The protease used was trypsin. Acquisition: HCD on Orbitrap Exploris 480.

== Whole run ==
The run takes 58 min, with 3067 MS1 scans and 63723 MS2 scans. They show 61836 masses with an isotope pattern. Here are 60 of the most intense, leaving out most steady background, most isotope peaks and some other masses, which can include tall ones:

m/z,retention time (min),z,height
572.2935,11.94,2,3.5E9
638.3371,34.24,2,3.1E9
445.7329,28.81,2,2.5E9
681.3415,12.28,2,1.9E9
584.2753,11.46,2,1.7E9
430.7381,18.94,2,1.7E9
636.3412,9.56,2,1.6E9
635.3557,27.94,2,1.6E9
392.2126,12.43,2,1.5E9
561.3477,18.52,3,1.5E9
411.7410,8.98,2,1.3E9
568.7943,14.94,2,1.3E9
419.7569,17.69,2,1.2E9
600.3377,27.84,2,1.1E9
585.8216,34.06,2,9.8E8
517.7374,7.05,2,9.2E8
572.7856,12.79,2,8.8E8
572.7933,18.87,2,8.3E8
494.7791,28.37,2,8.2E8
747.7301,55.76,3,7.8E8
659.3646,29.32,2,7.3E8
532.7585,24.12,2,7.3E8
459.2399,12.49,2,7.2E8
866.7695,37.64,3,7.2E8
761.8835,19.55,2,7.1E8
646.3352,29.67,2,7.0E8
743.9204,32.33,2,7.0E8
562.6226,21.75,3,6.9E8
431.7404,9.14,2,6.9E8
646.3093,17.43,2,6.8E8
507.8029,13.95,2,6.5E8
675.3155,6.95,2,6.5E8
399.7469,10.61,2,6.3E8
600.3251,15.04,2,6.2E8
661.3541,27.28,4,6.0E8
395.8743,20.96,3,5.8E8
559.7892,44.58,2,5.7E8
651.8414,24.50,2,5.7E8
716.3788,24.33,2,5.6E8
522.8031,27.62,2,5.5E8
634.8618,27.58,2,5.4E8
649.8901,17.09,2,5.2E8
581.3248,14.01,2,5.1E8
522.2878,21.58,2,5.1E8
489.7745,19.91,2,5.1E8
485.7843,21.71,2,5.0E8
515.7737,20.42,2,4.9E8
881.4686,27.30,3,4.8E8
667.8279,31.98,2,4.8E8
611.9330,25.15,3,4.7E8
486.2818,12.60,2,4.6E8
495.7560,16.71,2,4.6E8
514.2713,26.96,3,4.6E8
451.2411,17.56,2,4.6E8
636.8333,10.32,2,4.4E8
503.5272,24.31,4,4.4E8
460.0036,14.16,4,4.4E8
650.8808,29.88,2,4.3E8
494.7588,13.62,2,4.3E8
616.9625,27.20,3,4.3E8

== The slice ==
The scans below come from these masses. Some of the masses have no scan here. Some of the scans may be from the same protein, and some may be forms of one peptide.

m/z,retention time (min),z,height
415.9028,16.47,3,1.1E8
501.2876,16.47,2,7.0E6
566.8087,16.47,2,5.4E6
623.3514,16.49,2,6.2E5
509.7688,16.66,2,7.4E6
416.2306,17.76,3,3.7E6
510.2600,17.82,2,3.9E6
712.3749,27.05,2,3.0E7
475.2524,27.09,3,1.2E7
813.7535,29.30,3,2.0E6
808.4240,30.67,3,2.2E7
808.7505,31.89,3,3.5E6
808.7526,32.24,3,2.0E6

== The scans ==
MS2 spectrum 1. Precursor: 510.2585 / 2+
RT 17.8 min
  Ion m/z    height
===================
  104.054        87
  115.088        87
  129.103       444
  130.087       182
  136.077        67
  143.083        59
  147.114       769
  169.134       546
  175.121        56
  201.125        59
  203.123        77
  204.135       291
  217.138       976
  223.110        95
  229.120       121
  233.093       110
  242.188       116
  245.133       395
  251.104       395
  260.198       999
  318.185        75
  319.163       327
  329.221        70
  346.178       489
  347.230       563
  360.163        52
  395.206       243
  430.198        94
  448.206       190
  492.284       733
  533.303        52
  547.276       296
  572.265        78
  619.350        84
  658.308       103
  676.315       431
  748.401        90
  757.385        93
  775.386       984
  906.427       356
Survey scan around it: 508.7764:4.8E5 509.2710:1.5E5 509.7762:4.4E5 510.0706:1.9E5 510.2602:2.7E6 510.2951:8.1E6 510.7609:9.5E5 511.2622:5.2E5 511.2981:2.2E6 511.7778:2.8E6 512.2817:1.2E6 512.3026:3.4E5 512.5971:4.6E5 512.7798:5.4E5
First choice: IMVEVEN[Deamidated]GK
Chance of being right: 99%
Runners-up: none
Source protein: Periplasmic [NiFe] hydrogenase large subunit (C3Y92_13770, A0A4V0YR16, Solidesulfovibrio carbinolicus)
Peak assignments: y(1) 147.114, y(2) 204.135, y(3) 319.163, y(4) 448.206, y(5) 547.276, y(6) 676.315, y(7) 775.386, y(8) 906.427, b(2) 245.133, y(1)-H2O 129.103, y(1)-NH3 130.087, y(4)-H2O 430.198, y(6)-H2O 658.308, a(2) 217.138, internal VE-CO 201.125, internal VE 229.120, internal MVE 360.163, imm M 104.054

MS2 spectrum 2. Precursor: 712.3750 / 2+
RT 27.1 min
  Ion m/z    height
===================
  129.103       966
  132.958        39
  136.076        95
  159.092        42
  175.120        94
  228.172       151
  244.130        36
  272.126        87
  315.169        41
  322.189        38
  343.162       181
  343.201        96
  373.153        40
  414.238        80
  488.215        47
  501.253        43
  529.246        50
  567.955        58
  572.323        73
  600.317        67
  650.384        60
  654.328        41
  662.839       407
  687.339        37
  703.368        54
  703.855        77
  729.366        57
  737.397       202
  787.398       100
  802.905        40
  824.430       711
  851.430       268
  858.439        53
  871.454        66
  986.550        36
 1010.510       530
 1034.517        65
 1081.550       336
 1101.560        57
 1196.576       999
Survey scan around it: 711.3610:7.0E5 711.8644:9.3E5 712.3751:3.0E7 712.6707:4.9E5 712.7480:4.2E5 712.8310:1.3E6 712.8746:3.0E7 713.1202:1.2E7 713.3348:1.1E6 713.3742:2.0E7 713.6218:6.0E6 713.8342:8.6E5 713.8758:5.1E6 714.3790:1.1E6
First choice: VKDAWSSSQLFR
Chance of being right: 99%
Runners-up: none
Source protein: Periplasmic [NiFe] hydrogenase large subunit (C3Y92_13770, A0A4V0YR16, Solidesulfovibrio carbinolicus)
Peak assignments: y(1) 175.120, y(2) 322.189, y(6) 737.397, y(7) 824.430, y(8) 1010.510, y(9) 1081.550, y(10) 1196.576, y(11)(2+) 662.839, b(2) 228.172, b(3) 343.201, b(4) 414.238, b(5) 600.317, y(11)-NH3(2+) 654.328, a(5) 572.323, precursor-H2O(2+) 703.368, precursor-NH3(2+) 703.855, internal KD 244.130, internal KDA 315.169, internal DAW 373.153, imm W 159.092

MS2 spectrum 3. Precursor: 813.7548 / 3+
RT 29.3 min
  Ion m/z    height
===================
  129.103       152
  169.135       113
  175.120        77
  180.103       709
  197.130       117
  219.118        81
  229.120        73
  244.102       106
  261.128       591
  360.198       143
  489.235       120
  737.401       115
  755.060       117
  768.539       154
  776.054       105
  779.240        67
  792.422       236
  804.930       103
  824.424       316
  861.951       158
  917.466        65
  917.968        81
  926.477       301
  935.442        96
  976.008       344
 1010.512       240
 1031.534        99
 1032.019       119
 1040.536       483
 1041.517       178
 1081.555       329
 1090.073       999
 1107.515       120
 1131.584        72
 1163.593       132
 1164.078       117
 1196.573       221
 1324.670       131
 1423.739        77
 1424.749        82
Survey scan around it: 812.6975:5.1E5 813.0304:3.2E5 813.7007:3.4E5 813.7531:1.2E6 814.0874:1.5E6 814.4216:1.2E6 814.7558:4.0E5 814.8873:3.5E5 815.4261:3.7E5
Relative to scan 2, this peptide measures about 1015.51 Da heavier. Recurring here: that scan's y(1), y(6), y(7), y(8), y(9) and y(10).
First choice: IM[Oxidation]VEVENGKVKDAWSSSQLFR
Chance of being right: 99%
Runners-up: none
Source protein: Periplasmic [NiFe] hydrogenase large subunit (C3Y92_13770, A0A4V0YR16, Solidesulfovibrio carbinolicus)
Peak assignments: y(1) 175.120, y(6) 737.401, y(7) 824.424, y(8) 1010.512, y(9) 1081.555, y(10) 1196.573, y(11) 1324.670, y(12) 1423.739, y(14)(2+) 804.930, y(15)(2+) 861.951, y(16)(2+) 926.477, y(17)(2+) 976.008, y(18)(2+) 1040.536, y(19)(2+) 1090.073, y(20)(2+) 1163.593, y(20)(3+) 776.054, b(2) 261.128, b(3) 360.198, b(4) 489.235, y(16)-H2O(2+) 917.466, y(16)-NH3(2+) 917.968, y(18)-H2O(2+) 1031.534, y(18)-NH3(2+) 1032.019, y(20)-CH4SO(2+) 1131.584, b(2)-CH4SO 197.130, precursor-CH4SO(3+) 792.422, internal VE 229.120, y(12) M+1 1424.749

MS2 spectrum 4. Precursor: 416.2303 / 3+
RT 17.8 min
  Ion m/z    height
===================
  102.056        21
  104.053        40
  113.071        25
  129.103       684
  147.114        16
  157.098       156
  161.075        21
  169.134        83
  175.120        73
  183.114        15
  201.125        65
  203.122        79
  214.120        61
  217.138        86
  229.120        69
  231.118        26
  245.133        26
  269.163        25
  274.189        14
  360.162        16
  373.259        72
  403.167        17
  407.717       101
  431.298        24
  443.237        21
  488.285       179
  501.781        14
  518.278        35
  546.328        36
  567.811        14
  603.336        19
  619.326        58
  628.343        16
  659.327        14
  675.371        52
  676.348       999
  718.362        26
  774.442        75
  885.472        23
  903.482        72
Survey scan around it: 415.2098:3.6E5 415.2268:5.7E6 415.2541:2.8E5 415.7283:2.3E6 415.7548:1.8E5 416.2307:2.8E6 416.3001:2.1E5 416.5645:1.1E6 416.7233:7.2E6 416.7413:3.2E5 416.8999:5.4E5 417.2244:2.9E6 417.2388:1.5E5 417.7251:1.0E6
Relative to scan 1, this peptide measures about 227.17 Da heavier. Shared peaks include scan 1's b(2) and y(1). Moved by the same mass: scan 1's y(2) to 431.298 (y(4) here), y(3) to 546.328 (y(5) here), y(4) to 675.371 (y(6) here), y(5) to 774.442 (y(7) here), y(6) to 903.482 (y(8) here).
First choice: IMVEVEN[Deamidated]GKVK
Chance of being right: 90%
Runners-up: none
Source protein: Periplasmic [NiFe] hydrogenase large subunit (C3Y92_13770, A0A4V0YR16, Solidesulfovibrio carbinolicus)
Peak assignments: y(1) 147.114, y(4) 431.298, y(5) 546.328, y(6) 675.371, y(7) 774.442, y(8) 903.482, y(9)(2+) 501.781, b(2) 245.133, y(1)-H2O 129.103, y(8)-H2O 885.472, y(8)-H2O(2+) 443.237, a(2) 217.138, imm E 102.056, imm M 104.053

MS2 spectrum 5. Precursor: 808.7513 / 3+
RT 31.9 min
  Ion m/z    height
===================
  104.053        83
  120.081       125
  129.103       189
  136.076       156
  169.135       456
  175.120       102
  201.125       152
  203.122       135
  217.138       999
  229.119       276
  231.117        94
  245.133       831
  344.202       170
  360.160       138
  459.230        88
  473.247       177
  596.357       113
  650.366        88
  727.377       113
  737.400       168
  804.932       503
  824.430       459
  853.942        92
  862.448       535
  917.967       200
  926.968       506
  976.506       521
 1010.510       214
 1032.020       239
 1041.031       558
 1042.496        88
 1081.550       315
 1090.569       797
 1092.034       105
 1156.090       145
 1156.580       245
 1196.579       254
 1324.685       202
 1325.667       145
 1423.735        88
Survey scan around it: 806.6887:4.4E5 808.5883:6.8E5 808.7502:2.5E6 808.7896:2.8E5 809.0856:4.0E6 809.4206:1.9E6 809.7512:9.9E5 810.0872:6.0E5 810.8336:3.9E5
Compared with scan 4, the neutral mass is about 1177.56 Da heavier. The peaks in common include scan 4's b(2). Moved by the same mass, divided by the ion's charge: scan 4's y(1) to 1324.685 (y(11) here), y(9)(2+) to 1090.569 (y(19)(2+) here).
First choice: IMVEVEN[Deamidated]GKVKDAWSSSQLFR
Chance of being right: 99%
Runners-up: none
Source protein: Periplasmic [NiFe] hydrogenase large subunit (C3Y92_13770, A0A4V0YR16, Solidesulfovibrio carbinolicus)
Peak assignments: y(1) 175.120, y(5) 650.366, y(6) 737.400, y(7) 824.430, y(8) 1010.510, y(9) 1081.550, y(10) 1196.579, y(11) 1324.685, y(12) 1423.735, y(14)(2+) 804.932, y(15)(2+) 862.448, y(16)(2+) 926.968, y(17)(2+) 976.506, y(18)(2+) 1041.031, y(19)(2+) 1090.569, y(19)(3+) 727.377, y(20)(2+) 1156.090, b(2) 245.133, b(3) 344.202, b(4) 473.247, y(15)-NH3(2+) 853.942, y(16)-H2O(2+) 917.967, y(18)-H2O(2+) 1032.020, a(2) 217.138, internal VE-CO 201.125, internal MV-CO 203.122, internal VE 229.119, internal MV 231.117, internal MVE 360.160, internal MVEV 459.230, imm M 104.053, imm F 120.081

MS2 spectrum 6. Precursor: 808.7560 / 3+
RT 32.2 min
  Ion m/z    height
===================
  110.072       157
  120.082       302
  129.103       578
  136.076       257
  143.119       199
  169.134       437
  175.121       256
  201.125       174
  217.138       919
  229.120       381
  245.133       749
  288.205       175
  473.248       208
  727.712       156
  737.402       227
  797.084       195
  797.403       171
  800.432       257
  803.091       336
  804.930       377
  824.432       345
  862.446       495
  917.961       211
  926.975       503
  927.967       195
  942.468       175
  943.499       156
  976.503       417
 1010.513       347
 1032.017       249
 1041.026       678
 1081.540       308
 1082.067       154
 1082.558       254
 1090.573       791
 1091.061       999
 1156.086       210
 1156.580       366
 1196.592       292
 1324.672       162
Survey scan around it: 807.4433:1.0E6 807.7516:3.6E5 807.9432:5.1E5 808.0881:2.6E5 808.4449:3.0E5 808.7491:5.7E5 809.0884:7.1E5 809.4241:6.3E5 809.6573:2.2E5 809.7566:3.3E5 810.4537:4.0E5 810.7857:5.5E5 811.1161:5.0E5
The same precursor as scan 5 and at about the same time. Shared peaks include scan 5's y(11), y(14)(2+), y(15)(2+), y(16)(2+), y(17)(2+), y(18)(2+), y(19)(2+) and y(20)(2+).
First choice: IMVEVEN[Deamidated]GKVKDAWSSSQLFR
Chance of being right: 99%
Runners-up: none
Source protein: Periplasmic [NiFe] hydrogenase large subunit (C3Y92_13770, A0A4V0YR16, Solidesulfovibrio carbinolicus)
Peak assignments: y(1) 175.121, y(6) 737.402, y(7) 824.432, y(8) 1010.513, y(9) 1081.540, y(10) 1196.592, y(11) 1324.672, y(14)(2+) 804.930, y(15)(2+) 862.446, y(16)(2+) 926.975, y(17)(2+) 976.503, y(18)(2+) 1041.026, y(19)(2+) 1090.573, y(20)(2+) 1156.086, b(2) 245.133, b(4) 473.248, y(16)-H2O(2+) 917.961, y(18)-H2O(2+) 1032.017, y(19)-NH3(2+) 1082.067, b(10)-H2O 1082.558, a(2) 217.138, precursor-NH3(3+) 803.091, internal VE-CO 201.125, internal VE 229.120, imm F 120.082, y(20)(2+) M+1 1156.580

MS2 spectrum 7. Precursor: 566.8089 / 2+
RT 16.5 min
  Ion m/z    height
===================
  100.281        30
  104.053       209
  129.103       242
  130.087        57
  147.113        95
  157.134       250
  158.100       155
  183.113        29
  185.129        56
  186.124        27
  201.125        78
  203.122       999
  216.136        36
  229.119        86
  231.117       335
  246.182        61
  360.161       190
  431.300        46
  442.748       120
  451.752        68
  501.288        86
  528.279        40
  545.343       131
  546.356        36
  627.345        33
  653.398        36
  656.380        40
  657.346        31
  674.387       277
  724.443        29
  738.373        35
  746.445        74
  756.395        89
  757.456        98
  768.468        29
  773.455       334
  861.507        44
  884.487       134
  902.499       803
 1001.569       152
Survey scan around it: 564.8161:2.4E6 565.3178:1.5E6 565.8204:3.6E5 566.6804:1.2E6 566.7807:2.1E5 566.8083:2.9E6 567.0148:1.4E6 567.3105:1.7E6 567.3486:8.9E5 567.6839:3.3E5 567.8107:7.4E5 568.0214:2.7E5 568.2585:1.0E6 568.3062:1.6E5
First choice: MVEVENGKVK
Chance of being right: 99%
Runners-up: none
Source protein: Periplasmic [NiFe] hydrogenase large subunit (C3Y92_13770, A0A4V0YR16, Solidesulfovibrio carbinolicus)
Peak assignments: y(1) 147.113, y(2) 246.182, y(4) 431.300, y(5) 545.343, y(6) 674.387, y(7) 773.455, y(8) 902.499, y(8)(2+) 451.752, y(9) 1001.569, y(9)(2+) 501.288, b(2) 231.117, b(3) 360.161, y(1)-H2O 129.103, y(1)-NH3 130.087, y(6)-H2O 656.380, y(8)-H2O 884.487, y(8)-H2O(2+) 442.748, a(2) 203.122, internal GK 186.124, internal VE-CO 201.125, internal VE 229.119, imm M 104.053

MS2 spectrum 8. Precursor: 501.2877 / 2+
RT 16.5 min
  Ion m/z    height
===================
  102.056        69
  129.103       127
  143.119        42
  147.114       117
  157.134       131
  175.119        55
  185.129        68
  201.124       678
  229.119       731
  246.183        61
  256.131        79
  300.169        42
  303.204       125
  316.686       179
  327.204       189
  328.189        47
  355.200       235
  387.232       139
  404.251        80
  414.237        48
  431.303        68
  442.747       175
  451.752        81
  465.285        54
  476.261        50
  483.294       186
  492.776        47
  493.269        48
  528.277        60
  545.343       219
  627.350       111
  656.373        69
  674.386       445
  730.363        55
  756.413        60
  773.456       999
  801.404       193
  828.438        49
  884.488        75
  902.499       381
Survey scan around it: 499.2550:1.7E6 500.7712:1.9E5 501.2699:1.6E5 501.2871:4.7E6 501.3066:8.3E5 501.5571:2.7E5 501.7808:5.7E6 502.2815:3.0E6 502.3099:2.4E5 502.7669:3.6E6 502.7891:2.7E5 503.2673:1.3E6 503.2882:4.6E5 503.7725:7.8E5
Against scan 7, this peptide measures about 131.04 Da lighter. The two peak together, so the shorter may have broken off the longer in the ion source. Shared peaks include that scan's y(1), y(2), y(4), y(5), y(6), y(7), y(8) and y(8)(2+). Moved by the same mass: scan 7's b(3) to 229.119 (b(2) here).
First choice: VEVENGKVK
Chance of being right: 99%
Runners-up: none
Source protein: Periplasmic [NiFe] hydrogenase large subunit (C3Y92_13770, A0A4V0YR16, Solidesulfovibrio carbinolicus)
Peak assignments: y(1) 147.114, y(2) 246.183, y(4) 431.303, y(5) 545.343, y(6) 674.386, y(7) 773.456, y(7)(2+) 387.232, y(8) 902.499, y(8)(2+) 451.752, b(2) 229.119, b(3) 328.189, y(1)-H2O 129.103, y(6)-H2O 656.373, y(8)-H2O 884.488, y(8)-H2O(2+) 442.747, a(2) 201.124, precursor-NH3(2+) 492.776, internal NGK 300.169, imm E 102.056

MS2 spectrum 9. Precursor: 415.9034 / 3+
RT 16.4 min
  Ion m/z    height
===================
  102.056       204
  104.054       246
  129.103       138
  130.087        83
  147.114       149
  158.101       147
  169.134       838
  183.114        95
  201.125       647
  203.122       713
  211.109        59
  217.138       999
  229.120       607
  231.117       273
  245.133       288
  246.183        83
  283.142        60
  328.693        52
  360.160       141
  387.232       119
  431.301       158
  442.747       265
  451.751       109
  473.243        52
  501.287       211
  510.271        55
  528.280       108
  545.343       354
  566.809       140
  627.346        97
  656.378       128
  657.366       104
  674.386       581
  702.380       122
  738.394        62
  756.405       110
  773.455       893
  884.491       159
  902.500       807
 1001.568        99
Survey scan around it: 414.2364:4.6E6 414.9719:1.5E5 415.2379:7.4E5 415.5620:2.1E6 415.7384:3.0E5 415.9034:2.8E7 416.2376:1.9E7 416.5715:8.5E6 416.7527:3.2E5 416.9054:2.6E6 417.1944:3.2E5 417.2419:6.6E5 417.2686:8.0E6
Compared with scan 4, the neutral mass is about 0.98 Da lighter. Shared peaks include that scan's b(2), y(1) and y(4). Shifted by that mass, divided by the ion's charge: that scan's y(5) to 545.343, y(6) to 674.386, y(7) to 773.455, y(8) to 902.500, y(9)(2+) to 501.287.
First choice: IMVEVENGKVK
Chance of being right: 99%
Runners-up: none
Source protein: Periplasmic [NiFe] hydrogenase large subunit (C3Y92_13770, A0A4V0YR16, Solidesulfovibrio carbinolicus)
Peak assignments: y(1) 147.114, y(2) 246.183, y(4) 431.301, y(5) 545.343, y(6) 674.386, y(7) 773.455, y(7)(2+) 387.232, y(8) 902.500, y(8)(2+) 451.751, y(9) 1001.568, y(9)(2+) 501.287, y(10)(2+) 566.809, b(2) 245.133, b(4) 473.243, y(1)-H2O 129.103, y(1)-NH3 130.087, y(6)-H2O 656.378, y(6)-NH3 657.366, y(6)-H2O(2+) 328.693, y(8)-H2O 884.491, y(8)-H2O(2+) 442.747, a(2) 217.138, internal VE-CO 201.125, internal MV-CO 203.122, internal VE-H2O 211.109, internal VE 229.120, internal MV 231.117, internal MVE 360.160, imm E 102.056, imm M 104.054

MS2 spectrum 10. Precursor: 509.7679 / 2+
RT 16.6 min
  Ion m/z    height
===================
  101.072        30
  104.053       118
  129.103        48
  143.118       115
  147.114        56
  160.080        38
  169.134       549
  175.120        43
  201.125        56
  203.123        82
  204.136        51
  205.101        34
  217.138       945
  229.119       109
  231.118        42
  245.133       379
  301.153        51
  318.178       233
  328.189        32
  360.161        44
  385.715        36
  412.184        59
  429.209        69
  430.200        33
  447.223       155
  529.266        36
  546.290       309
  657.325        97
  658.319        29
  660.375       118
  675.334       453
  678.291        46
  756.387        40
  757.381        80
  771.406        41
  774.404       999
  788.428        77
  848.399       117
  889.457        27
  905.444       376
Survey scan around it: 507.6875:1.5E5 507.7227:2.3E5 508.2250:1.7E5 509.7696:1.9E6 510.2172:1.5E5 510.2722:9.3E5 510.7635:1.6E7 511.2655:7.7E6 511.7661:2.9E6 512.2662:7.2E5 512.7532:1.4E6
Relative to scan 1, this peptide measures about 0.98 Da lighter. The peaks in common include scan 1's b(2), y(1) and y(2). Moved by the same mass: scan 1's y(3) to 318.178, y(4) to 447.223, y(5) to 546.290, y(6) to 675.334, y(7) to 774.404.
First choice: IMVEVENGK
Chance of being right: 99%
Runners-up: none
Source protein: Periplasmic [NiFe] hydrogenase large subunit (C3Y92_13770, A0A4V0YR16, Solidesulfovibrio carbinolicus)
Peak assignments: y(1) 147.114, y(2) 204.136, y(3) 318.178, y(4) 447.223, y(5) 546.290, y(6) 675.334, y(7) 774.404, y(8) 905.444, b(2) 245.133, y(1)-H2O 129.103, y(3)-NH3 301.153, y(4)-H2O 429.209, y(4)-NH3 430.200, y(5)-NH3 529.266, y(6)-H2O 657.325, y(7)-H2O 756.387, y(7)-NH3 757.381, a(2) 217.138, internal VE-CO 201.125, internal MV-CO 203.123, internal VE 229.119, internal MV 231.118, internal VEV 328.189, internal MVE 360.161, imm M 104.053

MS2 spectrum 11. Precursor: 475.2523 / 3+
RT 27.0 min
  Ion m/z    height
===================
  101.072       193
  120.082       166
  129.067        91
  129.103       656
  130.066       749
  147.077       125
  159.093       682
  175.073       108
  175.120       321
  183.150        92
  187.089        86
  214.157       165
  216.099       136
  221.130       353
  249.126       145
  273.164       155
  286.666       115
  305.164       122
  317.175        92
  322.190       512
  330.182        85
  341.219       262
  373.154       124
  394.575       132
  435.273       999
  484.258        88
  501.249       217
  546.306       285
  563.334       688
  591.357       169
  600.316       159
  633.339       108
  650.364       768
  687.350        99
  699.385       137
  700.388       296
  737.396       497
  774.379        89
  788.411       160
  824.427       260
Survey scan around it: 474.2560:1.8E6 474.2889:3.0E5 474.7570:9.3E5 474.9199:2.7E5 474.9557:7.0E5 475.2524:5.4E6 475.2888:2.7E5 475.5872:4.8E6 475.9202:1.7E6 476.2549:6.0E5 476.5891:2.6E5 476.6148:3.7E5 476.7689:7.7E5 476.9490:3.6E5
Same neutral mass as scan 2, in a different charge state and at about the same time. Shared peaks include scan 2's b(5), y(1), y(2), y(6) and y(7).
First choice: VKDAWSSSQLFR
Chance of being right: 98%
Runners-up: none
Source protein: Periplasmic [NiFe] hydrogenase large subunit (C3Y92_13770, A0A4V0YR16, Solidesulfovibrio carbinolicus)
Peak assignments: y(1) 175.120, y(2) 322.190, y(3) 435.273, y(4) 563.334, y(5) 650.364, y(6) 737.396, y(7) 824.427, b(5) 600.316, b(6) 687.350, b(7) 774.379, y(2)-NH3 305.164, y(4)-NH3 546.306, y(5)-NH3 633.339, y(5)-NH3(2+) 317.175, internal SS-CO 147.077, internal SS 175.073, internal SQ 216.099, internal DAW 373.154, internal KDAW 501.249, imm Q 101.072, imm F 120.082, imm W 159.093

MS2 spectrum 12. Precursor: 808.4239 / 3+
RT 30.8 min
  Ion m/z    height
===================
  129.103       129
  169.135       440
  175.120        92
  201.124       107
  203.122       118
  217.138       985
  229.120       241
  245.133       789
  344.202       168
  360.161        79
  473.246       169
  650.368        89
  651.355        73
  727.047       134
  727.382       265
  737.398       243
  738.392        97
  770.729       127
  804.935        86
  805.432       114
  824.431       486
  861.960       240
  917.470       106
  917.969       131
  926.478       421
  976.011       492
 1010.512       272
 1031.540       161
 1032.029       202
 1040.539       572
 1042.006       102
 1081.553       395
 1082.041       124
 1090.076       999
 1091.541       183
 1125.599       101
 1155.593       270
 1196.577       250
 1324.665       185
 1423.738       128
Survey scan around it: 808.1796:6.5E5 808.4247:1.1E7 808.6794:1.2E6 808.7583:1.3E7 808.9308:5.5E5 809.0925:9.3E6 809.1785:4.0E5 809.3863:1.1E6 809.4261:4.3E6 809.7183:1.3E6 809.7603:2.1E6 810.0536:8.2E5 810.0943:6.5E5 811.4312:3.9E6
Against scan 5, this peptide measures about 0.98 Da lighter. Shared peaks include that scan's y(6), y(7), y(8), y(9), y(10), y(11), y(12) and y(14)(2+). Moved by the same mass, divided by the ion's charge: that scan's y(15)(2+) to 861.960, y(16)(2+) to 926.478, y(17)(2+) to 976.011, y(18)(2+) to 1040.539, y(19)(2+) to 1090.076.
First choice: IMVEVENGKVKDAWSSSQLFR
Chance of being right: 99%
Runners-up: none
Source protein: Periplasmic [NiFe] hydrogenase large subunit (C3Y92_13770, A0A4V0YR16, Solidesulfovibrio carbinolicus)
Peak assignments: y(1) 175.120, y(5) 650.368, y(6) 737.398, y(7) 824.431, y(8) 1010.512, y(9) 1081.553, y(10) 1196.577, y(11) 1324.665, y(12) 1423.738, y(14)(2+) 804.935, y(15)(2+) 861.960, y(16)(2+) 926.478, y(17)(2+) 976.011, y(18)(2+) 1040.539, y(19)(2+) 1090.076, y(19)(3+) 727.047, y(20)(2+) 1155.593, y(20)(3+) 770.729, b(2) 245.133, b(3) 344.202, b(4) 473.246, y(16)-H2O(2+) 917.470, y(16)-NH3(2+) 917.969, y(18)-NH3(2+) 1032.029, a(2) 217.138, internal VE-CO 201.124, internal VE 229.120, internal MVE 360.161, y(19)(3+) M+1 727.382, y(14)(2+) M+1 805.432

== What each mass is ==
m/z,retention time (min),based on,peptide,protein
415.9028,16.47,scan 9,IMVEVENGKVK,Periplasmic [NiFe] hydrogenase large subunit (A0A4V0YR16)
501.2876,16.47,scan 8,VEVENGKVK,Periplasmic [NiFe] hydrogenase large subunit (A0A4V0YR16)
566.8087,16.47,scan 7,MVEVENGKVK,Periplasmic [NiFe] hydrogenase large subunit (A0A4V0YR16)
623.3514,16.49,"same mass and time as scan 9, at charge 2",IMVEVENGKVK,Periplasmic [NiFe] hydrogenase large subunit (A0A4V0YR16)
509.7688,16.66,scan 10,IMVEVENGK,Periplasmic [NiFe] hydrogenase large subunit (A0A4V0YR16)
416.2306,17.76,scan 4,IMVEVEN[Deamidated]GKVK,Periplasmic [NiFe] hydrogenase large subunit (A0A4V0YR16)
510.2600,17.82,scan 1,IMVEVEN[Deamidated]GK,Periplasmic [NiFe] hydrogenase large subunit (A0A4V0YR16)
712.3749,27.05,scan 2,VKDAWSSSQLFR,Periplasmic [NiFe] hydrogenase large subunit (A0A4V0YR16)
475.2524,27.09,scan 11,VKDAWSSSQLFR,Periplasmic [NiFe] hydrogenase large subunit (A0A4V0YR16)
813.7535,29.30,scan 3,IM[Oxidation]VEVENGKVKDAWSSSQLFR,Periplasmic [NiFe] hydrogenase large subunit (A0A4V0YR16)
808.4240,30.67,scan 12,IMVEVENGKVKDAWSSSQLFR,Periplasmic [NiFe] hydrogenase large subunit (A0A4V0YR16)
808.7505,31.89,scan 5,IMVEVEN[Deamidated]GKVKDAWSSSQLFR,Periplasmic [NiFe] hydrogenase large subunit (A0A4V0YR16)
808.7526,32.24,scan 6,IMVEVEN[Deamidated]GKVKDAWSSSQLFR,Periplasmic [NiFe] hydrogenase large subunit (A0A4V0YR16)

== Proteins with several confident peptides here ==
- Scans 1, 2, 3, 4, 5, 6, 7, 8, 9, 10, 11 and 12: 6 peptides of Periplasmic [NiFe] hydrogenase large subunit (C3Y92_13770, A0A4V0YR16, Solidesulfovibrio carbinolicus). These scans cover residues 30-50 of its 564 residues.